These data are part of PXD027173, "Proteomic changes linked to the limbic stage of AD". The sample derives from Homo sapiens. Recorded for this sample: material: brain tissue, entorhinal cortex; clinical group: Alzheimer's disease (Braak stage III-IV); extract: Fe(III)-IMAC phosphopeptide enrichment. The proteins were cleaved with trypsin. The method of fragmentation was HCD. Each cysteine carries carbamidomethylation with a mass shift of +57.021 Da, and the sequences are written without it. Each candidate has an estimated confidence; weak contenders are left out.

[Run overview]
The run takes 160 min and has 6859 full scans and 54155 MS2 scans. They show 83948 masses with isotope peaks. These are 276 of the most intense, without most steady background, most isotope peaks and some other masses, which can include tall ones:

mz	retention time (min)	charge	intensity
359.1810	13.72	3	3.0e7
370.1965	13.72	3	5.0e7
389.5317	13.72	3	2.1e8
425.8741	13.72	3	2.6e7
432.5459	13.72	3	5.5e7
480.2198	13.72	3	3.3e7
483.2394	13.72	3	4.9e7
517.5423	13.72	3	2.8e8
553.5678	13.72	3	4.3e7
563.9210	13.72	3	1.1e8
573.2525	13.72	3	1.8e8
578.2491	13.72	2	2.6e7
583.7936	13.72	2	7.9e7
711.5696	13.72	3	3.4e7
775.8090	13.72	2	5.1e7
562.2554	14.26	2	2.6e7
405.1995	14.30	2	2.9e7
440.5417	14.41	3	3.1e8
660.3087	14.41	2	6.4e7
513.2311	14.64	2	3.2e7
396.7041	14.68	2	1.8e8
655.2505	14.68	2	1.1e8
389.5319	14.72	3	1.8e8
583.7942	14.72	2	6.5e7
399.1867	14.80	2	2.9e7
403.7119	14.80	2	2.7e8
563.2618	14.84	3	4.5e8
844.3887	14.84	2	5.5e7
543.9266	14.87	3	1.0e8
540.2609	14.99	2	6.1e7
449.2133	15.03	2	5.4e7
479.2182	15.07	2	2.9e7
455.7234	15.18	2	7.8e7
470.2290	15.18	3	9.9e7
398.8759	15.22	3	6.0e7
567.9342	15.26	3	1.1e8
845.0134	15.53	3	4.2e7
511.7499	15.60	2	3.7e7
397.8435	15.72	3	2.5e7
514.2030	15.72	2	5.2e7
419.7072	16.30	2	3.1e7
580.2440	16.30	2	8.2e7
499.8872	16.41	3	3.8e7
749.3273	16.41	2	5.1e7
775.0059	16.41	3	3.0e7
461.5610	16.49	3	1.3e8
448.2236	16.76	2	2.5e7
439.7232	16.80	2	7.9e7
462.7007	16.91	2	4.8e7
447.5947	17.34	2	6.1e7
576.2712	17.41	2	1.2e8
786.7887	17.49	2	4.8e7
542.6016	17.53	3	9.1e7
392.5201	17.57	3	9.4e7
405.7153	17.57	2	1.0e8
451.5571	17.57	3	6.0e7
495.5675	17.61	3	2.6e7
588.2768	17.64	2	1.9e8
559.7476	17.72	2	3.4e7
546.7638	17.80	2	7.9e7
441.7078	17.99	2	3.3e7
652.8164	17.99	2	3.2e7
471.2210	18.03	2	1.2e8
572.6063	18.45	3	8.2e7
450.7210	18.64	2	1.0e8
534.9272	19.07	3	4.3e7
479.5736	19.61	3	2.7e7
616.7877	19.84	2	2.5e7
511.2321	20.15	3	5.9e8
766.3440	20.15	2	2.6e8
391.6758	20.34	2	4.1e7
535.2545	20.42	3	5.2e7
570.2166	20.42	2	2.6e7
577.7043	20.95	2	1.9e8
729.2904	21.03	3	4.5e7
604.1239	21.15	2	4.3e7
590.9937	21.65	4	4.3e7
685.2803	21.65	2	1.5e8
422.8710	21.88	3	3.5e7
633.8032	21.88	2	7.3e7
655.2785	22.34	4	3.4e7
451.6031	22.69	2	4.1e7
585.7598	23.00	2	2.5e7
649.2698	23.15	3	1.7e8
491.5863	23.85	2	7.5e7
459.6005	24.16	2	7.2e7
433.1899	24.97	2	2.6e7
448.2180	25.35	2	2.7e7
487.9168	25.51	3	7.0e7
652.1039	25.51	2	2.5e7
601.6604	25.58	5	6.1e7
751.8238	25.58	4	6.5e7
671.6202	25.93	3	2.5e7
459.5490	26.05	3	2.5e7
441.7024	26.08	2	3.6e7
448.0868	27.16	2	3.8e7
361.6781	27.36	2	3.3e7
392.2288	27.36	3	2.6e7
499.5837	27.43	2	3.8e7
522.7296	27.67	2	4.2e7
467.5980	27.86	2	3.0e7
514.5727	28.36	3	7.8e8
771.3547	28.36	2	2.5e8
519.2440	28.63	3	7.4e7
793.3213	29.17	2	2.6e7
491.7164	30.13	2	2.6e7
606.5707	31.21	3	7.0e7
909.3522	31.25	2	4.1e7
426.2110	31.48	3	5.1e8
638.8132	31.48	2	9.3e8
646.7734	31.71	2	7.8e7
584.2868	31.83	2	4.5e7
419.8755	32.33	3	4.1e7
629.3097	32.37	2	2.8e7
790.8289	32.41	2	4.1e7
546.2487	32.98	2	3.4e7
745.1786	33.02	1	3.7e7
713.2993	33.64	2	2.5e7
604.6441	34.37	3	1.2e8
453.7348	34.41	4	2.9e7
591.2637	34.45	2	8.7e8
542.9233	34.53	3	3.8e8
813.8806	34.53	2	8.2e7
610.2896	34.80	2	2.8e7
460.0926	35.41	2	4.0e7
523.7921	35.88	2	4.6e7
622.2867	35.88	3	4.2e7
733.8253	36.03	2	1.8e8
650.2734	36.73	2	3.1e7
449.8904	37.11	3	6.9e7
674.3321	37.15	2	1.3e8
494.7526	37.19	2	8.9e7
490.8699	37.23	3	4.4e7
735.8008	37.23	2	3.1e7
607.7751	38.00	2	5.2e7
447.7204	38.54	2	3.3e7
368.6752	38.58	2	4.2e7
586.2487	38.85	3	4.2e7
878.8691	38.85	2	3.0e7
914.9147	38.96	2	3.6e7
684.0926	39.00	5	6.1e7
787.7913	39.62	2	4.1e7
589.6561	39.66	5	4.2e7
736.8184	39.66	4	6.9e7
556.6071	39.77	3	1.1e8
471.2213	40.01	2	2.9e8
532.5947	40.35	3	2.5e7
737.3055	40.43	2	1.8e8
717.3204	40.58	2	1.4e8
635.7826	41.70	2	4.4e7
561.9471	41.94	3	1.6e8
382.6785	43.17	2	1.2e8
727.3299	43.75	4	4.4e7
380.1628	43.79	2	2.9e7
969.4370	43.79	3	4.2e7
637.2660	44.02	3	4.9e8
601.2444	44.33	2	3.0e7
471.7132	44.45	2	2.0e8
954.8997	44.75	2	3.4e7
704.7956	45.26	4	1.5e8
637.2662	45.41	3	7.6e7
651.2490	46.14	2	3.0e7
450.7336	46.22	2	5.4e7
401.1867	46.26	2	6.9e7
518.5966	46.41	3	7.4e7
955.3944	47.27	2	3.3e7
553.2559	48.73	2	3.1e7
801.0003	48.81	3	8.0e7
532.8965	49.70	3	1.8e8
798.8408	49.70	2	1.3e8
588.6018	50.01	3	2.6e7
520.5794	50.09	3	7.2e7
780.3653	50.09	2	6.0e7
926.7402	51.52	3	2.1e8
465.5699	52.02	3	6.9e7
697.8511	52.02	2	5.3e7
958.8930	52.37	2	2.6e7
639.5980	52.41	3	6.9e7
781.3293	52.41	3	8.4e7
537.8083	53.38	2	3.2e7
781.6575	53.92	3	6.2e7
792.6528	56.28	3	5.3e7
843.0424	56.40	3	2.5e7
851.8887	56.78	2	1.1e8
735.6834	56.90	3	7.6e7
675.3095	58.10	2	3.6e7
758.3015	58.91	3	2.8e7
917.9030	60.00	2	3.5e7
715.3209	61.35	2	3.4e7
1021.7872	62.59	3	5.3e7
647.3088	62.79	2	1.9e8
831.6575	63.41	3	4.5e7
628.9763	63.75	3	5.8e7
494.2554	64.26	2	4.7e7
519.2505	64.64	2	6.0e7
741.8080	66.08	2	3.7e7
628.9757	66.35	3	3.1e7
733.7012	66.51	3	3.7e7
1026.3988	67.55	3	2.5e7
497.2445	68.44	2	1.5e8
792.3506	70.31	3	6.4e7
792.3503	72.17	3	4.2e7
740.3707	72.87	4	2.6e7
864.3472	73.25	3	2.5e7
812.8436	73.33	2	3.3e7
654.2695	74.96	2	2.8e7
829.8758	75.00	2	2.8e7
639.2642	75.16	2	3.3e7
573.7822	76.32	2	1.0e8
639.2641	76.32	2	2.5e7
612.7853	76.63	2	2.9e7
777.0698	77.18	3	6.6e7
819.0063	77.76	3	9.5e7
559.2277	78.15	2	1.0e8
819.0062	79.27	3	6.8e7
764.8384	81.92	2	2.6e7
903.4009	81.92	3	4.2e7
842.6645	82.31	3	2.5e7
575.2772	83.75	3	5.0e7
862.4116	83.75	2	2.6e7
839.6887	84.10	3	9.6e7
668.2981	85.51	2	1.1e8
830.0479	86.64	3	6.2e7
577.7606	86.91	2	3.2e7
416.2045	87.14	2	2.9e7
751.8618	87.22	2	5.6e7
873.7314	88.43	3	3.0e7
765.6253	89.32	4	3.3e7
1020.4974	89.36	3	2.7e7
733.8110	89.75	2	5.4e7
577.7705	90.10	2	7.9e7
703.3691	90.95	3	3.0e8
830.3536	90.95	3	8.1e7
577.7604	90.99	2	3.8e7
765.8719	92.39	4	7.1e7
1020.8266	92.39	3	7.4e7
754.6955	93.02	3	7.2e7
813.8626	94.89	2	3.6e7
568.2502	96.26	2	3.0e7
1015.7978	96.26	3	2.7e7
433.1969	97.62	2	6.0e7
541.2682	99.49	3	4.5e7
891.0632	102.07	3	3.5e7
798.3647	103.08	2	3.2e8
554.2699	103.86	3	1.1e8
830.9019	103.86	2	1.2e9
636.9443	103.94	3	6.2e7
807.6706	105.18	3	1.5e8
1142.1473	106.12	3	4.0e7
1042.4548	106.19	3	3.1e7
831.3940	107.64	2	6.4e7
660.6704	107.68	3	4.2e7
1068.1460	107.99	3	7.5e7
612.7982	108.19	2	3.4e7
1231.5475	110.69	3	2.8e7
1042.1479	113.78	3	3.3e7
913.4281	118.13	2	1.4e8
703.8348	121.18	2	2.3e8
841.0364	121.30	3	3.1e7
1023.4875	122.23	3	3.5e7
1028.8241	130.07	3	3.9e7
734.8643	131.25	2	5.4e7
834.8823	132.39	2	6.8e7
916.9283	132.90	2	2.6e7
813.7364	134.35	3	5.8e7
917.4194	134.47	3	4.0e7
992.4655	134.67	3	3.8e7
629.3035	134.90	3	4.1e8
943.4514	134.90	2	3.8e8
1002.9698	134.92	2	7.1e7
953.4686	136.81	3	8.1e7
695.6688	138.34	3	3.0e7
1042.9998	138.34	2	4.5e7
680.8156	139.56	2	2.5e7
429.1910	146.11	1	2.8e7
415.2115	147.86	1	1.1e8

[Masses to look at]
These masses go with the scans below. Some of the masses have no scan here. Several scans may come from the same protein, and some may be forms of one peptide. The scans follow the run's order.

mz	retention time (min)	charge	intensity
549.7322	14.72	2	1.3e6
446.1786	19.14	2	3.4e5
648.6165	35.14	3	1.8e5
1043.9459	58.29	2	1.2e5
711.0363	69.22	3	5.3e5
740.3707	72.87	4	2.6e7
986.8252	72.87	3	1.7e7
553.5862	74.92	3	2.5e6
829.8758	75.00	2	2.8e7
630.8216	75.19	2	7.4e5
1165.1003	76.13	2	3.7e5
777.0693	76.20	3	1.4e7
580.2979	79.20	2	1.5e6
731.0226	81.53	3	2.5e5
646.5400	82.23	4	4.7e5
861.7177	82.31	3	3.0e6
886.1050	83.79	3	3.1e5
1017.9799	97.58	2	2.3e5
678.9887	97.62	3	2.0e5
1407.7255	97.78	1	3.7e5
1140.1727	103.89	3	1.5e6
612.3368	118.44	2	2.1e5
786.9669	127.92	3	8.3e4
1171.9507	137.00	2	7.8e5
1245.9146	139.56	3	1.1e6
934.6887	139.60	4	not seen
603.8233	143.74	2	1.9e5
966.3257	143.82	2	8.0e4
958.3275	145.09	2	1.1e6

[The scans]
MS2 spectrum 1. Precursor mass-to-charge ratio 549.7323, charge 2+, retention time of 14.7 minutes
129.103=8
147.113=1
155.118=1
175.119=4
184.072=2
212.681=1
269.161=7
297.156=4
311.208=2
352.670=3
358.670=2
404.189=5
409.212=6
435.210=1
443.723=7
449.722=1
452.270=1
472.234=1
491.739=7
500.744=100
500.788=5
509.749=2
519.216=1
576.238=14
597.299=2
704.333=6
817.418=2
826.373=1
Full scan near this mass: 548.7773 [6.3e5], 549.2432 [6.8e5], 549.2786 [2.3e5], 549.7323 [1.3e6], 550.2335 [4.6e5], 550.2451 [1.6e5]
Peak labels: [(175.119, "y1 +R"), (404.189, "y4 +GGD"), (519.216, "y5 +D"), (576.238, "y6 +G"), (704.333, "y7 +K"), (352.670, "y7²⁺"), (817.418, "y8 +L"), (409.212, "y8²⁺"), (443.723, "y9-H3PO4²⁺"), (472.234, "y10-H3PO4²⁺"), (184.072, "b3-H3PO4"), (297.156, "b4-H3PO4"), (597.299, "b7-H3PO4"), (826.373, "b10-H3PO4"), (500.744, "precursor-H3PO4²⁺")]
ID: GGS[Phospho]LKGDGGDR [very strong]
Source protein: Voltage-dependent R-type calcium channel subunit alpha-1E (CACNA1E, Q15878)

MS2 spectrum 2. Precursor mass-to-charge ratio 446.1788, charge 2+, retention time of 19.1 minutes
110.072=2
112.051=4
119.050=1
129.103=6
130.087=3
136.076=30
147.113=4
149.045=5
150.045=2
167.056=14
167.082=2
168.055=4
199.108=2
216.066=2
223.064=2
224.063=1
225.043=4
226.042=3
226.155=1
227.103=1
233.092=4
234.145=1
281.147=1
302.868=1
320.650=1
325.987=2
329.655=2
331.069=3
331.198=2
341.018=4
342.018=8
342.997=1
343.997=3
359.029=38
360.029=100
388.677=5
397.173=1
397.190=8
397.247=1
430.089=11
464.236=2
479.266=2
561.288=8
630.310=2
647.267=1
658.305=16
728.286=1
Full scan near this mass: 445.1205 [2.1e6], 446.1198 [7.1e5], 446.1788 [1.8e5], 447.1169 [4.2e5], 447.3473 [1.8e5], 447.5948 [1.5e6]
Peak labels: [(147.113, "y1 +K"), (464.236, "y4 +STE"), (561.288, "y5 +P"), (281.147, "y5²⁺"), (728.286, "y6 +S[Phospho]"), (331.069, "b2 +YS[Phospho]"), (129.103, "y1-H2O"), (130.087, "y1-NH3"), (630.310, "y6-H3PO4"), (233.092, "b2-H3PO4"), (647.267, "b6-H3PO4"), (397.190, "precursor-H3PO4²⁺"), (136.076, "Y immonium")]
ID: YS[Phospho]PSTEK [very strong]
Source protein: Nuclear receptor-binding factor 2 (NRBF2, Q96F24)

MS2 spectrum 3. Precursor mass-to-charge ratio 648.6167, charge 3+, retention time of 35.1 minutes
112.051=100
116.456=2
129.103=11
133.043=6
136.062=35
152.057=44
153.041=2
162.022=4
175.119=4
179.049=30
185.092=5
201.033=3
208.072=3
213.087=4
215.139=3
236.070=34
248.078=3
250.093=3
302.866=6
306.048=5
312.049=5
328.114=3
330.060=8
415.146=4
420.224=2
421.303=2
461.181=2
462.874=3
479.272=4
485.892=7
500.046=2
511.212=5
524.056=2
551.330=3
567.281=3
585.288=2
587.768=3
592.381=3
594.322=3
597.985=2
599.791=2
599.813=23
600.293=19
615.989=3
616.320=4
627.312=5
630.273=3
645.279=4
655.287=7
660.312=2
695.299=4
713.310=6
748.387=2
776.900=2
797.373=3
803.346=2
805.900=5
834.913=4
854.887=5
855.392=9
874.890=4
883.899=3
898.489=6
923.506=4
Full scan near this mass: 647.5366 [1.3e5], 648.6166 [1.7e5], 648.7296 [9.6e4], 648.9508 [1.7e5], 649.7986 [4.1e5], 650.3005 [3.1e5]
Peak labels: [(179.049, "y1 +C"), (236.070, "y2 +G"), (461.181, "y4 +PQ"), (655.287, "y6 +PP"), (567.281, "y10²⁺"), (213.087, "b2 +DP"), (328.114, "b3 +D"), (415.146, "b4 +S"), (630.273, "b6 +SK"), (645.279, "b11²⁺"), (854.887, "b15²⁺"), (713.310, "b7-H3PO4"), (805.900, "b15-H3PO4²⁺"), (874.890, "b16-NH3²⁺"), (185.092, "a2"), (420.224, "int. PPPQ"), (479.272, "int. PPQR"), (133.043, "C(cam) immonium"), (855.392, "b15²⁺ iso1")]
ID: DPDSSKT[Phospho]PPQRPPPQGC [strong]
Source protein: a variant or close relative of Synapsin-2 (SYN2, Q92777)

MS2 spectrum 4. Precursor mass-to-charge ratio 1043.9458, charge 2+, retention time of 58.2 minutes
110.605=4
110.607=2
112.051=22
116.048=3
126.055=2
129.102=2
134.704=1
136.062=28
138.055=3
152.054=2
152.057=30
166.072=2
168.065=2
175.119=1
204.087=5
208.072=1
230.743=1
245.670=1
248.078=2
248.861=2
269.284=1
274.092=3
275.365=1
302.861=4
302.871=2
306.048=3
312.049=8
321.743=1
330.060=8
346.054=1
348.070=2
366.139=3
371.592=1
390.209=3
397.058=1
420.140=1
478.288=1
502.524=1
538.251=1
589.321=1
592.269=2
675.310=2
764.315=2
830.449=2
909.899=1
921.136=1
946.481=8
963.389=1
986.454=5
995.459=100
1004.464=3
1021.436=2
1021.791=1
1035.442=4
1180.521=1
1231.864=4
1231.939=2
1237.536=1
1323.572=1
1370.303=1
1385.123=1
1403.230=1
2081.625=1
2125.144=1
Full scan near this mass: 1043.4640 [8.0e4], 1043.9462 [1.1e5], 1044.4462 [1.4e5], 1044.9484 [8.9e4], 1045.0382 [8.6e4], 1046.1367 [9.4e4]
Peak labels: [(175.119, "y1 +R"), (390.209, "y3 +QS"), (592.269, "y5 +SD"), (764.315, "y7 +GD"), (830.449, "b8"), (1323.572, "b13")]
ID: FGEAVVARPGS[Phospho]GDGDSDQSR [moderate]
Source protein: Voltage-dependent R-type calcium channel subunit alpha-1E (CACNA1E, Q15878), if the peptide is right

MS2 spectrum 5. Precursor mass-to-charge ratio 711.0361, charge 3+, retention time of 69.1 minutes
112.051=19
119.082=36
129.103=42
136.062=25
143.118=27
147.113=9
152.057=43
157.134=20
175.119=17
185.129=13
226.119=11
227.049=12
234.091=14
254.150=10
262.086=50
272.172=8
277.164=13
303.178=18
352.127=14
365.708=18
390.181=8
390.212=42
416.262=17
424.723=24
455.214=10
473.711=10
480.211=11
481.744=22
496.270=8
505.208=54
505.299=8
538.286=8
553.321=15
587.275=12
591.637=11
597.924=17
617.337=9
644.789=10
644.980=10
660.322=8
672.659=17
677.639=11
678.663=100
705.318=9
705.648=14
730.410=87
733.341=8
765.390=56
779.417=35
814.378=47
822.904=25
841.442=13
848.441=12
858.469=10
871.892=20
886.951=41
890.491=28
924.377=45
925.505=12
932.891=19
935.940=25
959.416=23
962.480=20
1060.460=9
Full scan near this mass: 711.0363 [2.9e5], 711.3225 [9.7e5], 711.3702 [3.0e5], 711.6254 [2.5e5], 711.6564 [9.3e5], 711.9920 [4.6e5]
Peak labels: [(147.113, "y1 +K"), (505.299, "y5"), (730.410, "y7 +PQ"), (365.708, "y7²⁺"), (858.469, "y8 +Q"), (890.491, "y16²⁺"), (185.129, "b2 +AL"), (352.127, "b3 +S[Phospho]"), (733.341, "b6 +PQR"), (129.103, "y1-H2O"), (841.442, "y8-NH3"), (254.150, "b3-H3PO4"), (157.134, "a2")]
ID: ALS[Phospho]PQRPLTTQQPQSGTLK [strong]
Source protein: Synapsin-2 (SYN2, Q92777)

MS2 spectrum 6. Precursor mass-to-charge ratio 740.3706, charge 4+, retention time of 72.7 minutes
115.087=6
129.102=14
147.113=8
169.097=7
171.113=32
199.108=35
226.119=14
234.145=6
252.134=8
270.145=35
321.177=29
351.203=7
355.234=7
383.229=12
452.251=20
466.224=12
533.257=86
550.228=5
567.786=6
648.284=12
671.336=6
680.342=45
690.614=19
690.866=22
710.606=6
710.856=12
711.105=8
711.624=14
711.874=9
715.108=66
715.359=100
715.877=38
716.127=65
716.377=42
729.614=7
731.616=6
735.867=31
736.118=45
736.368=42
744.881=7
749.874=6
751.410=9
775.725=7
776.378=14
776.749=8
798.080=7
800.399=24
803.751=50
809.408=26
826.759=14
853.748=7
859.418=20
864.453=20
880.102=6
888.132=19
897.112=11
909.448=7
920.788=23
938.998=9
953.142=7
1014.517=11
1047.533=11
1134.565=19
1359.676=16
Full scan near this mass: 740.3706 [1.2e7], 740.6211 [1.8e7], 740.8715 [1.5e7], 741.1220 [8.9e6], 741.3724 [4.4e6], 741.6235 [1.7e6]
Peak labels: [(147.113, "y1 +K"), (234.145, "y2 +S"), (321.177, "y3 +S"), (533.257, "y5 +PD"), (648.284, "y6 +D"), (776.378, "y7 +K"), (1047.533, "y10 +GTL"), (1134.565, "y11 +S"), (567.786, "y11²⁺"), (1359.676, "y13 +PQ"), (680.342, "y13²⁺"), (909.448, "y17²⁺"), (1014.517, "y19²⁺ +PL"), (803.751, "y22³⁺ +PQR"), (859.418, "y23³⁺ +S[Phospho]"), (897.112, "y24³⁺ +L"), (920.788, "y25³⁺ +A"), (953.142, "y26³⁺ +P"), (715.108, "y26⁴⁺"), (199.108, "b2 +TP"), (270.145, "b3 +A"), (383.229, "b4 +L"), (550.228, "b5 +S[Phospho]"), (466.224, "b8²⁺ +PQR"), (736.368, "b13²⁺"), (800.399, "b14²⁺ +Q"), (809.408, "b22³⁺"), (880.102, "b24³⁺ +PD"), (129.102, "y1-H2O"), (671.336, "y13-H2O²⁺"), (252.134, "b3-H2O"), (452.251, "b5-H3PO4"), (751.410, "b14-H3PO4²⁺"), (171.113, "a2"), (355.234, "a4"), (715.877, "precursor-H3PO4⁴⁺"), (735.867, "precursor-H2O⁴⁺"), (736.118, "precursor-NH3⁴⁺"), (169.097, "int. PA"), (226.119, "int. PQ"), (715.359, "y26⁴⁺ iso1"), (716.127, "precursor-H3PO4⁴⁺ iso1"), (716.377, "precursor-H3PO4⁴⁺ iso2")]
ID: TPALS[Phospho]PQRPLTTQQPQSGTLKDPDSSK [very strong]
Source protein: Synapsin-2 (SYN2, Q92777)

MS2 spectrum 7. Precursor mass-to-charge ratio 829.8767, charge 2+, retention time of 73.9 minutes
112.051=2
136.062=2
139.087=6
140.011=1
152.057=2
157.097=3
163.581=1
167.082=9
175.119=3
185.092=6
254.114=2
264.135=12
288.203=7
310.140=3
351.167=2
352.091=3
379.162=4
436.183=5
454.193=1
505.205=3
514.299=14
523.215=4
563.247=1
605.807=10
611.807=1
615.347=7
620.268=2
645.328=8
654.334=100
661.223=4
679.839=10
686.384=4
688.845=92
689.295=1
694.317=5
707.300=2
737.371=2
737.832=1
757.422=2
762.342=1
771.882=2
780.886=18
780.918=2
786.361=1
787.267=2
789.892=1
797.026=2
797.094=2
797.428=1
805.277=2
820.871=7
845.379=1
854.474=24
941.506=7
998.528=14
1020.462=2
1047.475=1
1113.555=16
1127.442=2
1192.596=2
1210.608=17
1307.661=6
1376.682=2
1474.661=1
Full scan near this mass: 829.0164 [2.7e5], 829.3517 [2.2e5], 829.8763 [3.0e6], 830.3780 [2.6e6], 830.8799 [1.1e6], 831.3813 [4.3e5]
Peak labels: [(175.119, "y1 +R"), (288.203, "y2 +I"), (514.299, "y4 +PE"), (615.347, "y5 +T"), (686.384, "y6 +A"), (757.422, "y7 +A"), (854.474, "y8 +P"), (941.506, "y9 +S"), (998.528, "y10 +G"), (1113.555, "y11 +D"), (1210.608, "y12 +P"), (605.807, "y12²⁺"), (1307.661, "y13 +P"), (654.334, "y13²⁺"), (1474.661, "y14 +S[Phospho]"), (737.832, "y14²⁺"), (786.361, "y15²⁺ +P"), (185.092, "b2 +SP"), (352.091, "b3 +S[Phospho]"), (661.223, "b6 +PPD"), (805.277, "b8 +GS"), (1192.596, "y12-H2O"), (645.328, "y13-H2O²⁺"), (1376.682, "y14-H3PO4"), (688.845, "y14-H3PO4²⁺"), (737.371, "y15-H3PO4²⁺"), (167.082, "b2-H2O"), (254.114, "b3-H3PO4"), (351.167, "b4-H3PO4"), (563.247, "b6-H3PO4"), (620.268, "b7-H3PO4"), (707.300, "b8-H3PO4"), (787.267, "b8-H2O"), (1047.475, "b12-H3PO4"), (1127.442, "b12-H2O"), (157.097, "a2"), (780.886, "precursor-H3PO4²⁺"), (820.871, "precursor-H2O²⁺"), (310.140, "int. PPD"), (454.193, "int. PPDGS")]
ID: SPS[Phospho]PPDGSPAATPEIR [very strong]
Source protein: Myc box-dependent-interacting protein 1 (BIN1, O00499)

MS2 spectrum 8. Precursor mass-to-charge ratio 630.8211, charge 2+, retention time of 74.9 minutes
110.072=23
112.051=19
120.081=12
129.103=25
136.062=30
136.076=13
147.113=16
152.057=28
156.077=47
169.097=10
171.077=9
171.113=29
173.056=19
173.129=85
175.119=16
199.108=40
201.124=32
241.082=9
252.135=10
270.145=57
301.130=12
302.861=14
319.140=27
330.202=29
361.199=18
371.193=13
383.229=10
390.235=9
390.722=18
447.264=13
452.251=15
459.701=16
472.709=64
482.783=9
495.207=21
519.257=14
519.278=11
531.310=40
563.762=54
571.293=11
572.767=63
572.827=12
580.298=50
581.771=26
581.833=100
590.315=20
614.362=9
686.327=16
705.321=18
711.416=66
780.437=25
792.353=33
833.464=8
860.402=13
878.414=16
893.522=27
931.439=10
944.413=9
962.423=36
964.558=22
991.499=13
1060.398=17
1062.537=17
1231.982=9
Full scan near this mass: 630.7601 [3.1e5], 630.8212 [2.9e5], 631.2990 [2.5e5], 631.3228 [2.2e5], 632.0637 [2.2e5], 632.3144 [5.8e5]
Relative to scan 6, the neutral mass is about 1697.83 Da lighter. Recurring here: scan 6's b2, b3 and b4.
Peak labels: [(330.202, "y3 +PLT"), (614.362, "y5 +QR"), (711.416, "y6 +P"), (878.414, "y7 +S[Phospho]"), (991.499, "y8 +L"), (1062.537, "y9 +A"), (580.298, "y10²⁺ +P"), (199.108, "b2 +TP"), (270.145, "b3 +A"), (383.229, "b4 +L"), (931.439, "b8"), (571.293, "b10²⁺ +PL"), (780.437, "y7-H3PO4"), (860.402, "y7-H2O"), (390.722, "y7-H3PO4²⁺"), (893.522, "y8-H3PO4"), (447.264, "y8-H3PO4²⁺"), (964.558, "y9-H3PO4"), (482.783, "y9-H3PO4²⁺"), (531.310, "y10-H3PO4²⁺"), (252.135, "b3-H2O"), (452.251, "b5-H3PO4"), (833.464, "b8-H3PO4"), (171.113, "a2"), (581.833, "precursor-H3PO4²⁺"), (169.097, "int. PA")]
ID: TPALS[Phospho]PQRPLT [very strong]
Source protein: Synapsin-2 (SYN2, Q92777)

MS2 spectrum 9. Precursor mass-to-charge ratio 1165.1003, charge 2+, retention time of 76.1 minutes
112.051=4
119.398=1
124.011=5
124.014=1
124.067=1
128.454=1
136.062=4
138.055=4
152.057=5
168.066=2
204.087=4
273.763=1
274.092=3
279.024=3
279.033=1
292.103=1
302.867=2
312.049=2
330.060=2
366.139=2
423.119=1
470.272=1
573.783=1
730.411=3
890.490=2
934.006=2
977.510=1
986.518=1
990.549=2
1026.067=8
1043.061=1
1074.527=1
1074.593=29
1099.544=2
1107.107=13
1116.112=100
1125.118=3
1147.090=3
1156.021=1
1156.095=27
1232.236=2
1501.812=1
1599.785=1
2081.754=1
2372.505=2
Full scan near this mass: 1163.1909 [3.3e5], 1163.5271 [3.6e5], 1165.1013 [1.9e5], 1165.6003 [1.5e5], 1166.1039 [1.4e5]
Peak labels: [(730.411, "y7"), (890.490, "y16²⁺"), (934.006, "y17²⁺ +S"), (990.549, "y18²⁺ +L"), (1026.067, "y19²⁺ +A"), (1074.593, "y20²⁺ +P"), (1599.785, "b14"), (1501.812, "b14-H3PO4"), (1043.061, "b20-H3PO4²⁺"), (1116.112, "precursor-H3PO4²⁺"), (1156.095, "precursor-H2O²⁺")]
ID: T[Phospho]PALSPQRPLTTQQPQSGTLK [strong]
Source protein: Synapsin-2 (SYN2, Q92777)

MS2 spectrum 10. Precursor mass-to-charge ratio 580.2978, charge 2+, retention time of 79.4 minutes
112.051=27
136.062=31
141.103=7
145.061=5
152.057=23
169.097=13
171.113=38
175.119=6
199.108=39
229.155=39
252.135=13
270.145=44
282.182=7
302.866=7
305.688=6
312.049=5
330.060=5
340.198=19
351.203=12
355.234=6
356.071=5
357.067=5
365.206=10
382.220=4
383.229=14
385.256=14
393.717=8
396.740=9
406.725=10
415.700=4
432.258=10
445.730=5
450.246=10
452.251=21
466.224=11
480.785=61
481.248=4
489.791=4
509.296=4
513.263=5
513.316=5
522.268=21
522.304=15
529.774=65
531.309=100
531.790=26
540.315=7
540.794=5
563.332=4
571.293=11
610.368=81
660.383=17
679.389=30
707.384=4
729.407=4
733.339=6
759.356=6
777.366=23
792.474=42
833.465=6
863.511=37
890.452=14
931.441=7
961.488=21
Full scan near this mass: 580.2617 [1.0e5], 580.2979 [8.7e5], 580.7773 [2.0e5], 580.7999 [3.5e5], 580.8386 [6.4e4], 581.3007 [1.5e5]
Against scan 8, the neutral mass is about 101.05 Da lighter. Recurring here: scan 8's b2, b3, b4 and b8. Shifted by that mass: that scan's y3 to 229.155 (y2 here), y5 to 513.316 (y4 here), y6 to 610.368 (y5 here), y7 to 777.366 (y6 here), y8 to 890.452 (y7 here).
Peak labels: [(229.155, "y2 +PL"), (385.256, "y3 +R"), (513.316, "y4 +Q"), (610.368, "y5 +P"), (305.688, "y5²⁺"), (777.366, "y6 +S[Phospho]"), (890.452, "y7 +L"), (445.730, "y7²⁺"), (961.488, "y8 +A"), (481.248, "y8²⁺"), (529.774, "y9²⁺ +P"), (199.108, "b2 +TP"), (270.145, "b3 +A"), (383.229, "b4 +L"), (931.441, "b8"), (466.224, "b8²⁺"), (679.389, "y6-H3PO4"), (759.356, "y6-H2O"), (340.198, "y6-H3PO4²⁺"), (792.474, "y7-H3PO4"), (396.740, "y7-H3PO4²⁺"), (863.511, "y8-H3PO4"), (432.258, "y8-H3PO4²⁺"), (480.785, "y9-H3PO4²⁺"), (252.135, "b3-H2O"), (452.251, "b5-H3PO4"), (833.465, "b8-H3PO4"), (171.113, "a2"), (355.234, "a4"), (531.309, "precursor-H3PO4²⁺"), (571.293, "precursor-H2O²⁺"), (141.103, "int. PA-CO"), (169.097, "int. PA"), (282.182, "int. PAL"), (382.220, "int. PQR")]
ID: TPALS[Phospho]PQRPL [very strong]
Source protein: Synapsin-2 (SYN2, Q92777)

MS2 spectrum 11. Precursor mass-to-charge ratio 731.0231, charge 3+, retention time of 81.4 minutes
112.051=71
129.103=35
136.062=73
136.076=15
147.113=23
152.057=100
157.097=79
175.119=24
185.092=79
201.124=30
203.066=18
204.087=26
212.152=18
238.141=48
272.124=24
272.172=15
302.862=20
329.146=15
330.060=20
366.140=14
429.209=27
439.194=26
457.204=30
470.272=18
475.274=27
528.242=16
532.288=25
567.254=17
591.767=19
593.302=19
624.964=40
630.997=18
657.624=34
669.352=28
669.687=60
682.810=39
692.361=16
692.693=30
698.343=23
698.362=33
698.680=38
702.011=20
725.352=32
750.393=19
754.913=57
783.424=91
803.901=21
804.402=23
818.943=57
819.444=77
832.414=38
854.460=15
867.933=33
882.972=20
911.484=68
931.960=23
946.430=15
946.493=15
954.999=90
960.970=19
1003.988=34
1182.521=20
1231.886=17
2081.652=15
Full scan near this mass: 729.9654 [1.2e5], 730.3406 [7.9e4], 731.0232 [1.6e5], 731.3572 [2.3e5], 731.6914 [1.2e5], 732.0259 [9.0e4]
Peak labels: [(175.119, "y1 +R"), (475.274, "y4 +GSR"), (238.141, "y4²⁺"), (1182.521, "y10"), (591.767, "y10²⁺"), (803.901, "y14²⁺"), (832.414, "y15²⁺ +G"), (867.933, "y16²⁺ +A"), (931.960, "y18²⁺ +GA"), (1003.988, "y20²⁺ +SG"), (702.011, "y21³⁺ +P"), (185.092, "b2 +SP"), (272.124, "b3 +S"), (329.146, "b4 +G"), (457.204, "b6 +GA"), (528.242, "b7 +A"), (593.302, "y11-H3PO4²⁺"), (754.913, "y14-H3PO4²⁺"), (783.424, "y15-H3PO4²⁺"), (818.943, "y16-H3PO4²⁺"), (854.460, "y17-H3PO4²⁺"), (882.972, "y18-H3PO4²⁺"), (911.484, "y19-H3PO4²⁺"), (954.999, "y20-H3PO4²⁺"), (439.194, "b6-H2O"), (567.254, "b8-H2O"), (157.097, "a2"), (429.209, "a6"), (698.362, "precursor-H3PO4³⁺"), (725.352, "precursor-NH3³⁺"), (804.402, "y14²⁺ iso1"), (819.444, "y16-H3PO4²⁺ iso1")]
ID: SPSGGAAGPLLTPSQS[Phospho]LDGSRR [weak]; else SPSGGAAGPLLTPS[Phospho]QSLDGSRR [very weak]
Source protein: BTB/POZ domain-containing protein KCTD12 (KCTD12, Q96CX2)

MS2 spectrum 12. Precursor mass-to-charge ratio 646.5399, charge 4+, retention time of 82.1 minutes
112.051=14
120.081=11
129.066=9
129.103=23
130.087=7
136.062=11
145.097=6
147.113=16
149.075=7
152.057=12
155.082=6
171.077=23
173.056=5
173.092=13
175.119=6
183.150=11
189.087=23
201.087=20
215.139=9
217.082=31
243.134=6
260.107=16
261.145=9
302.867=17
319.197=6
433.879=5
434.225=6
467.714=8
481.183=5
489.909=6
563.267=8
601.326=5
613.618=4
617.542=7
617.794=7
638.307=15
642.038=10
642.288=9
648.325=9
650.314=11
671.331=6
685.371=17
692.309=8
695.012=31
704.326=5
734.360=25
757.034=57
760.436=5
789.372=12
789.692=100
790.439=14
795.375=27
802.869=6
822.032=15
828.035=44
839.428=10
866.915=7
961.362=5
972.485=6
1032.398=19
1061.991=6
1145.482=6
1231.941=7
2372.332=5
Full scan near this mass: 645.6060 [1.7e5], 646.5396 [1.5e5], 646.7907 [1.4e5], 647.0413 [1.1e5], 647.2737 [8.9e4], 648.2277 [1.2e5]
Peak labels: [(147.113, "y1 +K"), (638.307, "y10²⁺"), (802.869, "y13²⁺ +EAE"), (866.915, "y14²⁺ +K"), (648.325, "y16³⁺ +PL"), (789.692, "y20³⁺"), (828.035, "y21³⁺ +D"), (217.082, "b2 +TD"), (789.372, "b14²⁺"), (129.103, "y1-H2O"), (130.087, "y1-NH3"), (189.087, "a2"), (642.038, "precursor-H2O⁴⁺"), (642.288, "precursor-NH3⁴⁺")]
ID: TDGEAS[Phospho]PLKEAEIREDEEEVEK [strong]
Source protein: Voltage-dependent R-type calcium channel subunit alpha-1E (CACNA1E, Q15878)

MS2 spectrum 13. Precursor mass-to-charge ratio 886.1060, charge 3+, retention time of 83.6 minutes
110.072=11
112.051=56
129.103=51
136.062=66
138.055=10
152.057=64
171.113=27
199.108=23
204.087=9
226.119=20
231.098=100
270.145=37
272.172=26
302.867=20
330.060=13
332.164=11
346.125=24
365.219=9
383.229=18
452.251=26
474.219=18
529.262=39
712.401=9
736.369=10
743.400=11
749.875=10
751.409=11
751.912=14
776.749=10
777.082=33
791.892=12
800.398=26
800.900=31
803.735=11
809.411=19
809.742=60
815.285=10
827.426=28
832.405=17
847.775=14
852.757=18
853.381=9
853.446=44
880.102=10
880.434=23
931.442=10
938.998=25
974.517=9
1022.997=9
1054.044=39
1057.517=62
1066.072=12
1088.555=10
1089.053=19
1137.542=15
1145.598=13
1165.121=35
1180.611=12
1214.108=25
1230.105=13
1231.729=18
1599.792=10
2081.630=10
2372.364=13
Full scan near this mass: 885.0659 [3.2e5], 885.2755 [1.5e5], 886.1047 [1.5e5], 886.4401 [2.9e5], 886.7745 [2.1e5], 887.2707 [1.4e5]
Against scan 6, the neutral mass is about 302.16 Da lighter. Recurring here: scan 6's b2, b3, b4, b13²⁺ and b14²⁺. Shifted by that mass: scan 6's y5 to 231.098 (y2 here), y6 to 346.125 (y3 here), y7 to 474.219 (y4 here), y11 to 832.405 (y8 here), y13 to 1057.517 (y10 here).
Peak labels: [(231.098, "y2 +PD"), (346.125, "y3 +D"), (474.219, "y4 +K"), (832.405, "y8"), (1057.517, "y10 +PQ"), (529.262, "y10²⁺"), (1054.044, "y19²⁺"), (1137.542, "y20²⁺ +S[Phospho]"), (199.108, "b2 +TP"), (270.145, "b3 +A"), (383.229, "b4 +L"), (931.442, "b8"), (736.369, "b13²⁺"), (1599.792, "b14 +Q"), (800.398, "b14²⁺"), (1088.555, "y20-H3PO4²⁺"), (1180.611, "y22-H3PO4²⁺"), (365.219, "b4-H2O"), (452.251, "b5-H3PO4"), (751.409, "b14-H3PO4²⁺"), (791.892, "b14-NH3²⁺"), (171.113, "a2"), (853.446, "precursor-H3PO4³⁺"), (880.102, "precursor-H2O³⁺"), (880.434, "precursor-NH3³⁺"), (226.119, "int. PQ"), (751.912, "b14-H3PO4²⁺ iso1"), (800.900, "b14²⁺ iso1"), (1089.053, "y20-H3PO4²⁺ iso1")]
ID: TPALS[Phospho]PQRPLTTQQPQSGTLKDPD [strong]
Source protein: Synapsin-2 (SYN2, Q92777)

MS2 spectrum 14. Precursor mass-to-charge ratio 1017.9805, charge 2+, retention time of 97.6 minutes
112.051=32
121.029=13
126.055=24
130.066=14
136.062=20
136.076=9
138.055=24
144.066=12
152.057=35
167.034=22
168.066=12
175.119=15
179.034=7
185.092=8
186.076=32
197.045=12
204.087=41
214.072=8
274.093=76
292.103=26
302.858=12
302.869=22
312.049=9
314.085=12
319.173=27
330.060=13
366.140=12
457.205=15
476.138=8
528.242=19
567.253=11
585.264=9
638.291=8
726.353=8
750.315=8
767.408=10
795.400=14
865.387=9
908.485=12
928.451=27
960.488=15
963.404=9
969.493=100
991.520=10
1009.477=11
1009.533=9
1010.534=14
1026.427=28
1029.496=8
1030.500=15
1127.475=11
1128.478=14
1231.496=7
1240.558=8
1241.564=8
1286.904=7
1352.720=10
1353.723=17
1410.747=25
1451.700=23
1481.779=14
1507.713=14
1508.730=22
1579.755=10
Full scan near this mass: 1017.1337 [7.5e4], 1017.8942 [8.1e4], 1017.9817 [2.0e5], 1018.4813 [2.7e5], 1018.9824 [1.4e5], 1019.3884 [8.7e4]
Peak labels: [(175.119, "y1 +R"), (319.173, "y3 +GS"), (1026.427, "y9"), (1127.475, "y10 +T"), (1240.558, "y11 +L"), (1507.713, "y14 +GPL"), (185.092, "b2 +SP"), (457.205, "b6"), (528.242, "b7 +A"), (585.264, "b8 +G"), (795.400, "b10 +PL"), (908.485, "b11 +L"), (1009.533, "b12 +T"), (928.451, "y9-H3PO4"), (1029.496, "y10-H3PO4"), (1352.720, "y13-H3PO4"), (567.253, "b8-H2O"), (991.520, "b12-H2O"), (767.408, "a10"), (1128.478, "y10 iso1"), (1241.564, "y11 iso1")]
ID: SPSGGAAGPLLTPSQS[Phospho]LDGSR [weak]; else SPSGGAAGPLLTPS[Phospho]QSLDGSR [very weak]
Source protein: BTB/POZ domain-containing protein KCTD12 (KCTD12, Q96CX2)

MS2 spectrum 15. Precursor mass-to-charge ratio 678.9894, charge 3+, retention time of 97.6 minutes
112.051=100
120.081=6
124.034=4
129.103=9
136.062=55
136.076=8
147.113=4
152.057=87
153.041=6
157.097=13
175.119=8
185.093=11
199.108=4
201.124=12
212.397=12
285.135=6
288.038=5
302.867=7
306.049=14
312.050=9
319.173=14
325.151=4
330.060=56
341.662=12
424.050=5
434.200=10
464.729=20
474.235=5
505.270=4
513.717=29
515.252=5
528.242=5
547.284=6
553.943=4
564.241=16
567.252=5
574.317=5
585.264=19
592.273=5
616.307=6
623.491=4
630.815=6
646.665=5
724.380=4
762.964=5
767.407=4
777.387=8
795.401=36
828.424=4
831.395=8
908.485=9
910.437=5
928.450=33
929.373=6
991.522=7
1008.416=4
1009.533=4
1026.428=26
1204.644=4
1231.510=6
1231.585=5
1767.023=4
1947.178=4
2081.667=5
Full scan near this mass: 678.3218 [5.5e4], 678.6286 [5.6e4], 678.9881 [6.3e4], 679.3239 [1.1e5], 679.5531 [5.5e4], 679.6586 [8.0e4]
Peak labels: [(175.119, "y1 +R"), (319.173, "y3 +GS"), (434.200, "y4 +D"), (547.284, "y5 +L"), (929.373, "y8 +SQS[Phospho]"), (1026.428, "y9 +P"), (513.717, "y9²⁺"), (564.241, "y10²⁺ +T"), (185.093, "b2 +SP"), (528.242, "b7"), (585.264, "b8 +G"), (795.401, "b10 +PL"), (908.485, "b11 +L"), (1009.533, "b12 +T"), (616.307, "y6-H3PO4"), (831.395, "y8-H3PO4"), (928.450, "y9-H3PO4"), (1008.416, "y9-H2O"), (464.729, "y9-H3PO4²⁺"), (515.252, "y10-H3PO4²⁺"), (567.252, "b8-H2O"), (777.387, "b10-H2O"), (991.522, "b12-H2O"), (157.097, "a2"), (767.407, "a10")]
ID: SPSGGAAGPLLTPSQS[Phospho]LDGSR [strong]
Source protein: BTB/POZ domain-containing protein KCTD12 (KCTD12, Q96CX2)

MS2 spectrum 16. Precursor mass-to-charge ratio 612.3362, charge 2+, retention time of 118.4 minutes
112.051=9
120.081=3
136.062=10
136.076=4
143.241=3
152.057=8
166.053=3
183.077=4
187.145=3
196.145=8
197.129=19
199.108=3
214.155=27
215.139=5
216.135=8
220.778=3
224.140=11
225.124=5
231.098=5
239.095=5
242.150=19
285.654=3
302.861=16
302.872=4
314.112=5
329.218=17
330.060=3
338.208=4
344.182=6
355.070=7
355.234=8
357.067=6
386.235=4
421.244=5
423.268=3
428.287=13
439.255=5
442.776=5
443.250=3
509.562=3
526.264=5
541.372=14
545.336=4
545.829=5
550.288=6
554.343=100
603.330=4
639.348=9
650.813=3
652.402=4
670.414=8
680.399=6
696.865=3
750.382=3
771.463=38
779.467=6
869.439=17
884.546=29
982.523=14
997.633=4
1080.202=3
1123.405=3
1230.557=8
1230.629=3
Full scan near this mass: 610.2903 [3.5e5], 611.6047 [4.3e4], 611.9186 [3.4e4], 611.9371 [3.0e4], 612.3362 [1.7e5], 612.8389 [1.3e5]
Peak labels: [(314.112, "y2 +S[Phospho]K"), (526.264, "y4 +VI"), (639.348, "y5 +L"), (869.439, "y7 +TE"), (982.523, "y8 +I"), (242.150, "b2 +QL"), (355.234, "b3 +I"), (216.135, "y2-H3PO4"), (329.218, "y3-H3PO4"), (428.287, "y4-H3PO4"), (541.372, "y5-H3PO4"), (670.414, "y6-H3PO4"), (750.382, "y6-H2O"), (771.463, "y7-H3PO4"), (386.235, "y7-H3PO4²⁺"), (884.546, "y8-H3PO4"), (442.776, "y8-H3PO4²⁺"), (997.633, "y9-H3PO4"), (224.140, "b2-H2O"), (225.124, "b2-NH3"), (338.208, "b3-NH3"), (439.255, "b4-NH3"), (680.399, "b6-H2O"), (779.467, "b7-H2O"), (214.155, "a2"), (603.330, "precursor-H2O²⁺"), (187.145, "int. IT-CO"), (197.129, "int. IT-H2O"), (215.139, "int. IT"), (231.098, "int. TE"), (344.182, "int. ITE"), (443.250, "int. TELV")]
ID: QLITELVIS[Phospho]K [very strong]
Source protein: Synapsin-2 (SYN2, Q92777)

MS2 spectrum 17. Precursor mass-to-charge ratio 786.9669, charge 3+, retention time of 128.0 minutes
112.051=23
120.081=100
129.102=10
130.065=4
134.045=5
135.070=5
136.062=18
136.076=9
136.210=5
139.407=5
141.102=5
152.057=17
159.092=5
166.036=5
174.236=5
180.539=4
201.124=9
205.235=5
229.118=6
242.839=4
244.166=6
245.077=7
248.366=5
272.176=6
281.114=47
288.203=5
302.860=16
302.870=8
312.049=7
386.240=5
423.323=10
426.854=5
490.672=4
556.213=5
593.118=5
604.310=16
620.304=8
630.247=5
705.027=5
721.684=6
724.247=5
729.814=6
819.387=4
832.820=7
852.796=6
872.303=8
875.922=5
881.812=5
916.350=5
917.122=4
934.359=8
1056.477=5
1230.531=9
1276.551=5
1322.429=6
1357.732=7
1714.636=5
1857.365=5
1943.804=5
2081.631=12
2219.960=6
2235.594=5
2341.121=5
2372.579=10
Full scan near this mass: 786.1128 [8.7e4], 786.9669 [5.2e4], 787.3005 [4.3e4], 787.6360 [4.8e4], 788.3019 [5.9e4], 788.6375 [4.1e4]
Peak labels: [(134.045, "y1 +D"), (281.114, "y2 +F"), (229.118, "b2 +VE"), (556.213, "b9²⁺"), (852.796, "b14²⁺"), (872.303, "b15-H2O²⁺"), (934.359, "b17-H3PO4²⁺"), (201.124, "a2"), (120.081, "F immonium")]
ID: VEAKEES[Phospho]EESDEDM[Oxidation]GFGLFD [moderate]; else VEAKEESEES[Phospho]DEDM[Oxidation]GFGLFD [very weak]
Source protein: Putative ribosomal protein uL10-like (RPLP0P6, Q8NHW5) (or a close relative)

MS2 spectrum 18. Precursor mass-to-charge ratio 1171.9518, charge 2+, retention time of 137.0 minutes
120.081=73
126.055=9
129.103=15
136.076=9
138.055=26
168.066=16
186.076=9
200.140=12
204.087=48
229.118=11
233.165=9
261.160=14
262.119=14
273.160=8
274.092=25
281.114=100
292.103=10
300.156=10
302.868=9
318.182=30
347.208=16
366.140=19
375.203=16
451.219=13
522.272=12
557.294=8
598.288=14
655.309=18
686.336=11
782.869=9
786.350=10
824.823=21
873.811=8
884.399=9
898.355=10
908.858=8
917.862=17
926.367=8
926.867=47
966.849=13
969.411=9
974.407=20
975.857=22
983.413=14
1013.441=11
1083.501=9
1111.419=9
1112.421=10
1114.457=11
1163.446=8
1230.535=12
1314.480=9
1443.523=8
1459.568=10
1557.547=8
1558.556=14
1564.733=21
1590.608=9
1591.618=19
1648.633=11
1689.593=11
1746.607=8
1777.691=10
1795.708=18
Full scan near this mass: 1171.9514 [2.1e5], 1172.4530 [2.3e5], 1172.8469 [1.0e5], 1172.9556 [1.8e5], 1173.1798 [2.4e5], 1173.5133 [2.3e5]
Peak labels: [(281.114, "y2 +FD"), (451.219, "y4 +GL"), (598.288, "y5 +F"), (655.309, "y6 +G"), (786.350, "y7 +M"), (229.118, "b2 +VE"), (300.156, "b3 +A"), (557.294, "b5 +KE"), (686.336, "b6 +E"), (1111.419, "b9 +S[Phospho]EE"), (1557.547, "b13"), (884.399, "b8-H3PO4"), (1013.441, "b9-H3PO4"), (1459.568, "b13-H3PO4"), (1590.608, "b14-H3PO4"), (926.367, "b17-H3PO4²⁺"), (966.849, "b17-NH3²⁺"), (1163.446, "precursor-NH3²⁺"), (262.119, "int. GFG"), (318.182, "int. FGL"), (375.203, "int. GFGL"), (120.081, "F immonium"), (1112.421, "b9 iso1"), (1558.556, "b13 iso1")]
ID: VEAKEES[Phospho]EESDEDMGFGLFD [very strong]
Source protein: Putative ribosomal protein uL10-like (RPLP0P6, Q8NHW5) (or a close relative)

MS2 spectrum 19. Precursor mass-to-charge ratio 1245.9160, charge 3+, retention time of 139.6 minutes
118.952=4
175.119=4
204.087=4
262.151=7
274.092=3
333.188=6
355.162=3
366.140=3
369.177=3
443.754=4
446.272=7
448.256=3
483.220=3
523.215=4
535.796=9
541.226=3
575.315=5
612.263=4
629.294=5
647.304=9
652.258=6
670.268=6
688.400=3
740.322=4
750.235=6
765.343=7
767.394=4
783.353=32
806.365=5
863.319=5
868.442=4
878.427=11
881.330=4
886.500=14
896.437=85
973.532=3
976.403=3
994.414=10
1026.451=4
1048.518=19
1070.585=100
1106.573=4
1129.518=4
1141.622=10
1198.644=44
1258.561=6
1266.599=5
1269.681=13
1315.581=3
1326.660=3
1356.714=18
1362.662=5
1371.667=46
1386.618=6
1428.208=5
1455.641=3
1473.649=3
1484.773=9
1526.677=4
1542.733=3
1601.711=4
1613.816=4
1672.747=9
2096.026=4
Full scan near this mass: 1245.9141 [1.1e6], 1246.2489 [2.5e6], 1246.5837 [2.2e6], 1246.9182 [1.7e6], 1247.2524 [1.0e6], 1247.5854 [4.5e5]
Peak labels: [(175.119, "y1 +R"), (262.151, "y2 +S"), (333.188, "y3 +A"), (446.272, "y4 +L"), (575.315, "y5 +E"), (688.400, "y6 +L"), (886.500, "y8 +PT"), (443.754, "y8²⁺"), (973.532, "y9 +S"), (1070.585, "y10 +P"), (535.796, "y10²⁺"), (1141.622, "y11 +A"), (1198.644, "y12 +G"), (1269.681, "y13 +A"), (1356.714, "y14 +S"), (1484.773, "y16 +GA"), (1613.816, "y17 +E"), (2096.026, "y21"), (1048.518, "y21²⁺"), (1266.599, "y25²⁺"), (1371.667, "y27²⁺ +PL"), (1428.208, "y28²⁺ +L"), (881.330, "b8"), (994.414, "b9 +L"), (1362.662, "y27-H2O²⁺"), (369.177, "b4-H3PO4"), (541.226, "b6-H3PO4"), (670.268, "b7-H3PO4"), (750.235, "b7-H2O"), (783.353, "b8-H3PO4"), (863.319, "b8-H2O"), (896.437, "b9-H3PO4"), (976.403, "b9-H2O"), (1106.573, "b11-H3PO4"), (1326.660, "b13-H3PO4"), (1542.733, "b15-H3PO4"), (355.162, "int. PEQ"), (483.220, "int. PEQQ"), (612.263, "int. PEQQE"), (647.304, "int. PLGYSE")]
ID: EGS[Phospho]LGDELLPLGYSEPEQQEGASAGAPSPTLELASR [very strong]
Source protein: BTB/POZ domain-containing protein KCTD12 (KCTD12, Q96CX2)

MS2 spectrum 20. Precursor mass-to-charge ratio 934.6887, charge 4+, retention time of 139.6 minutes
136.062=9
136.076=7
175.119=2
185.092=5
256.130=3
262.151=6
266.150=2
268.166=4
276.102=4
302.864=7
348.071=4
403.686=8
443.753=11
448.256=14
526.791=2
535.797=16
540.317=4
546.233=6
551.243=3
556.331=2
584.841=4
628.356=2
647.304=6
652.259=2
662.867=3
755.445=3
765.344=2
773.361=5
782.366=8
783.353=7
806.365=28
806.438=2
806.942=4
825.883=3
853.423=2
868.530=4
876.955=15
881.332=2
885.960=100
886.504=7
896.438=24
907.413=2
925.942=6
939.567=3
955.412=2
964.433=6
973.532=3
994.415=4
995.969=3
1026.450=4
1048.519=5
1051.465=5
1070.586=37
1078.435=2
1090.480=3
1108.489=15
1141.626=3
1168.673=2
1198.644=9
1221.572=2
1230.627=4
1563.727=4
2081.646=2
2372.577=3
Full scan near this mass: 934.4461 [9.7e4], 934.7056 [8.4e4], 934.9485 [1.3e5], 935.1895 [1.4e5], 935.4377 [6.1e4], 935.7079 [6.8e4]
Same neutral mass as scan 19, in a different charge state and at about the same time. Recurring here: that scan's y8, y8²⁺, y9, y10, y10²⁺, y11, y12 and y21²⁺.
Peak labels: [(175.119, "y1 +R"), (262.151, "y2 +S"), (886.504, "y8"), (443.753, "y8²⁺"), (973.532, "y9 +S"), (1070.586, "y10 +P"), (535.797, "y10²⁺"), (1141.626, "y11 +A"), (1198.644, "y12 +G"), (1048.519, "y21²⁺"), (881.332, "b8"), (994.415, "b9 +L"), (526.791, "y10-H2O²⁺"), (783.353, "b8-H3PO4"), (896.438, "b9-H3PO4"), (256.130, "int. APS"), (268.166, "int. PLG"), (647.304, "int. PLGYSE"), (136.076, "Y immonium")]
ID: EGS[Phospho]LGDELLPLGYSEPEQQEGASAGAPSPTLELASR [strong]
Source protein: BTB/POZ domain-containing protein KCTD12 (KCTD12, Q96CX2)

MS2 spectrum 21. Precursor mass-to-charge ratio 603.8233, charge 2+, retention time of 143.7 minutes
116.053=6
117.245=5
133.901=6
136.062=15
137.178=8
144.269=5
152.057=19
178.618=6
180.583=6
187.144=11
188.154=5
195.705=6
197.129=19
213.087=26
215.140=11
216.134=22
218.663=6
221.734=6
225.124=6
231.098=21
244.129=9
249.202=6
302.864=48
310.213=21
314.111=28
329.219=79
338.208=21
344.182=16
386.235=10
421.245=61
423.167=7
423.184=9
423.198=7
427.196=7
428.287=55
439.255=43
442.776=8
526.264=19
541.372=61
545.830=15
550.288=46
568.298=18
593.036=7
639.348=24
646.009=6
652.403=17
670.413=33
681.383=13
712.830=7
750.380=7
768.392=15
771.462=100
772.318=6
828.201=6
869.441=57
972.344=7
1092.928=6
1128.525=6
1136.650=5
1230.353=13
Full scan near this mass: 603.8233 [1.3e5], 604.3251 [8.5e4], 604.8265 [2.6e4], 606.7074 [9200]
Against scan 16, this peptide measures about 17.03 Da lighter. Recurring here: scan 16's y2, y4, y5 and y7. Shifted by that mass: that scan's b2 to 225.124, b3 to 338.208.
Peak labels: [(314.111, "y2 +S[Phospho]K"), (427.196, "y3 +I"), (526.264, "y4 +V"), (639.348, "y5 +L"), (768.392, "y6 +E"), (869.441, "y7 +T"), (225.124, "b2 +[Gln->pyro-Glu]-QL"), (338.208, "b3 +I"), (439.255, "b4 +T"), (568.298, "b5 +E"), (681.383, "b6 +L"), (216.134, "y2-H3PO4"), (329.219, "y3-H3PO4"), (428.287, "y4-H3PO4"), (541.372, "y5-H3PO4"), (670.413, "y6-H3PO4"), (750.380, "y6-H2O"), (771.462, "y7-H3PO4"), (386.235, "y7-H3PO4²⁺"), (442.776, "y8-H3PO4²⁺"), (421.245, "b4-H2O"), (550.288, "b5-H2O"), (197.129, "a2"), (310.213, "a3"), (187.144, "int. IT-CO"), (213.087, "int. TE-H2O"), (215.140, "int. IT"), (231.098, "int. TE"), (344.182, "int. ITE")]
ID: [Gln->pyro-Glu]-QLITELVIS[Phospho]K [very strong]
Source protein: Synapsin-2 (SYN2, Q92777)

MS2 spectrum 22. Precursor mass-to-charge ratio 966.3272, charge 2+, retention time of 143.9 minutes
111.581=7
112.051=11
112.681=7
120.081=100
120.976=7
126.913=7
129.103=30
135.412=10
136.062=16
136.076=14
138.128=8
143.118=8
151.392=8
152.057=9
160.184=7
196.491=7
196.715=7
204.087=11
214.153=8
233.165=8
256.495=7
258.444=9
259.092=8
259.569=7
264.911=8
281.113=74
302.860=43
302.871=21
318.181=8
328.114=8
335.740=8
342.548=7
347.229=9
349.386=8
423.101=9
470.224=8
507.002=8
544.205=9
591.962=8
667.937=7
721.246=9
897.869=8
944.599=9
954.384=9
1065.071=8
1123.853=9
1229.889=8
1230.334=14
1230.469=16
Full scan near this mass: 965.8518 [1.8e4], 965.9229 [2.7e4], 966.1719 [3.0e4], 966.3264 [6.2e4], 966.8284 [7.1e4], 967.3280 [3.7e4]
Peak labels: [(281.113, "y2 +FD"), (259.092, "b2 +EE"), (1230.469, "y11-H3PO4"), (328.114, "b3-H2O"), (318.181, "int. FGL"), (120.081, "F immonium")]
ID: EESEES[Phospho]DEDM[Oxidation]GFGLFD [very weak]; else EES[Phospho]EESDEDM[Oxidation]GFGLFD [very weak]
Source protein: Putative ribosomal protein uL10-like (RPLP0P6, Q8NHW5) (or a close relative), if the peptide is right

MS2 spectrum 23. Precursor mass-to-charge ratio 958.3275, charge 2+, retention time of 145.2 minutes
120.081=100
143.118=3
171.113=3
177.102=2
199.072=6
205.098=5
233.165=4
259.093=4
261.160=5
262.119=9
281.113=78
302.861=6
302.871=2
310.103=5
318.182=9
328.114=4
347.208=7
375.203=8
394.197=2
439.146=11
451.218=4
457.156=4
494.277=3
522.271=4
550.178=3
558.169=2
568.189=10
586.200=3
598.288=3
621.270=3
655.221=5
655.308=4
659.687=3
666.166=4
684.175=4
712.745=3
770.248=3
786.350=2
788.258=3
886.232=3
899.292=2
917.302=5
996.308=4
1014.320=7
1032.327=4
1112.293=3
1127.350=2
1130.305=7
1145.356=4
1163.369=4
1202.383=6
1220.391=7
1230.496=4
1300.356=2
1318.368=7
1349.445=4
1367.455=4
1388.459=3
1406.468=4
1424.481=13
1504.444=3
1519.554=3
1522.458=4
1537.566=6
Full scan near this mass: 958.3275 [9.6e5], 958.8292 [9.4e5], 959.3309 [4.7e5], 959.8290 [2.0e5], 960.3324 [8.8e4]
Against scan 18, the neutral mass is about 427.25 Da lighter. Recurring here: scan 18's y2, y4, y5, y6 and y7. Shifted by that mass: that scan's b6 to 259.093 (b2 here), b9 to 684.175 (b5 here), b13 to 1130.305 (b9 here).
Peak labels: [(281.113, "y2 +FD"), (394.197, "y3 +L"), (451.218, "y4 +G"), (598.288, "y5 +F"), (655.308, "y6 +G"), (786.350, "y7 +M"), (259.093, "b2 +EE"), (684.175, "b5 +S[Phospho]EE"), (886.232, "b7 +SD"), (1130.305, "b9 +ED"), (1318.368, "b11 +MG"), (1522.458, "b13 +FG"), (328.114, "b3-H3PO4"), (457.156, "b4-H3PO4"), (586.200, "b5-H3PO4"), (666.166, "b5-H2O"), (788.258, "b7-H3PO4"), (917.302, "b8-H3PO4"), (1032.327, "b9-H3PO4"), (1112.293, "b9-H2O"), (1163.369, "b10-H3PO4"), (1220.391, "b11-H3PO4"), (1300.356, "b11-H2O"), (1367.455, "b12-H3PO4"), (1424.481, "b13-H3PO4"), (1504.444, "b13-H2O"), (1537.566, "b14-H3PO4"), (143.118, "int. GL-CO"), (171.113, "int. GL"), (177.102, "int. GF-CO"), (205.098, "int. GF"), (233.165, "int. LF-CO"), (261.160, "int. LF"), (262.119, "int. GFG"), (318.182, "int. FGL"), (375.203, "int. GFGL"), (120.081, "F immonium")]
ID: EES[Phospho]EESDEDMGFGLFD [very strong]
Source protein: Putative ribosomal protein uL10-like (RPLP0P6, Q8NHW5) (or a close relative)

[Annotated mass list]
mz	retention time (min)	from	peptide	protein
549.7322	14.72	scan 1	GGS[Phospho]LKGDGGDR	CACNA1E
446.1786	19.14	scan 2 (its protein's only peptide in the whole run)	YS[Phospho]PSTEK	NRBF2 (rests on one peptide)
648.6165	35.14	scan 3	DPDSSKT[Phospho]PPQRPPPQGC	a variant or close relative of SYN2
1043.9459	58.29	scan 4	FGEAVVARPGS[Phospho]GDGDSDQSR (uncertain)	CACNA1E, if the peptide is right
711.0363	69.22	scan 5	ALS[Phospho]PQRPLTTQQPQSGTLK	SYN2
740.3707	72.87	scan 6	TPALS[Phospho]PQRPLTTQQPQSGTLKDPDSSK	SYN2
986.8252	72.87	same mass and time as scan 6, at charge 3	TPALS[Phospho]PQRPLTTQQPQSGTLKDPDSSK	SYN2
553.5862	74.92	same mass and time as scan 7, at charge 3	SPS[Phospho]PPDGSPAATPEIR	BIN1
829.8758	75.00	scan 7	SPS[Phospho]PPDGSPAATPEIR	BIN1
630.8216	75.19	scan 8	TPALS[Phospho]PQRPLT	SYN2
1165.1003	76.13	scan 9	T[Phospho]PALSPQRPLTTQQPQSGTLK	SYN2
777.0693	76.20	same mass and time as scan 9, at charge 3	T[Phospho]PALSPQRPLTTQQPQSGTLK	SYN2
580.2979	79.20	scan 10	TPALS[Phospho]PQRPL	SYN2
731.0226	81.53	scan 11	SPSGGAAGPLLTPSQS[Phospho]LDGSRR (site uncertain)	KCTD12
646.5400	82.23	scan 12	TDGEAS[Phospho]PLKEAEIREDEEEVEK	CACNA1E
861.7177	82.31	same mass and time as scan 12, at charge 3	TDGEAS[Phospho]PLKEAEIREDEEEVEK	CACNA1E
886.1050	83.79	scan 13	TPALS[Phospho]PQRPLTTQQPQSGTLKDPD	SYN2
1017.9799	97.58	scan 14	SPSGGAAGPLLTPSQS[Phospho]LDGSR (site uncertain)	KCTD12
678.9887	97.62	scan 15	SPSGGAAGPLLTPSQS[Phospho]LDGSR	KCTD12
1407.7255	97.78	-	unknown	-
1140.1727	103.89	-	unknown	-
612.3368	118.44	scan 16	QLITELVIS[Phospho]K	SYN2
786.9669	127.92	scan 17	VEAKEES[Phospho]EESDEDM[Oxidation]GFGLFD (site uncertain)	RPLP0P6 (or a close relative)
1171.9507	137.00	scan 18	VEAKEES[Phospho]EESDEDMGFGLFD	RPLP0P6 (or a close relative)
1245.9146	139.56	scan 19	EGS[Phospho]LGDELLPLGYSEPEQQEGASAGAPSPTLELASR	KCTD12
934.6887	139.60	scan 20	EGS[Phospho]LGDELLPLGYSEPEQQEGASAGAPSPTLELASR	KCTD12
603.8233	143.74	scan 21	[Gln->pyro-Glu]-QLITELVIS[Phospho]K	SYN2
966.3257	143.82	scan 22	EESEES[Phospho]DEDM[Oxidation]GFGLFD (only a guess)	RPLP0P6 (or a close relative), if the peptide is right
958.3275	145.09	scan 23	EES[Phospho]EESDEDMGFGLFD	RPLP0P6 (or a close relative)

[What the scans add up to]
- Scans 1 and 12: 2 peptides of Voltage-dependent R-type calcium channel subunit alpha-1E (CACNA1E, Q15878). These scans cover residues 853-863 and 1092-1113 of its 2313 residues. Scan 4 may belong here too.
- Scans 3, 5, 6, 8, 9, 10, 13, 16 and 21: 8 peptides of Synapsin-2 (SYN2, Q92777) or of its close relatives.
- Scans 11, 14, 15, 19 and 20: 3 peptides of BTB/POZ domain-containing protein KCTD12 (KCTD12, Q96CX2). These scans cover residues 149-206 of its 325 residues.
- Scans 17, 18 and 23: 2 peptides of Putative ribosomal protein uL10-like (RPLP0P6, Q8NHW5). These scans cover residues 298-317 of its 317 residues. Each could also come from a close relative. Scan 22 may belong here too.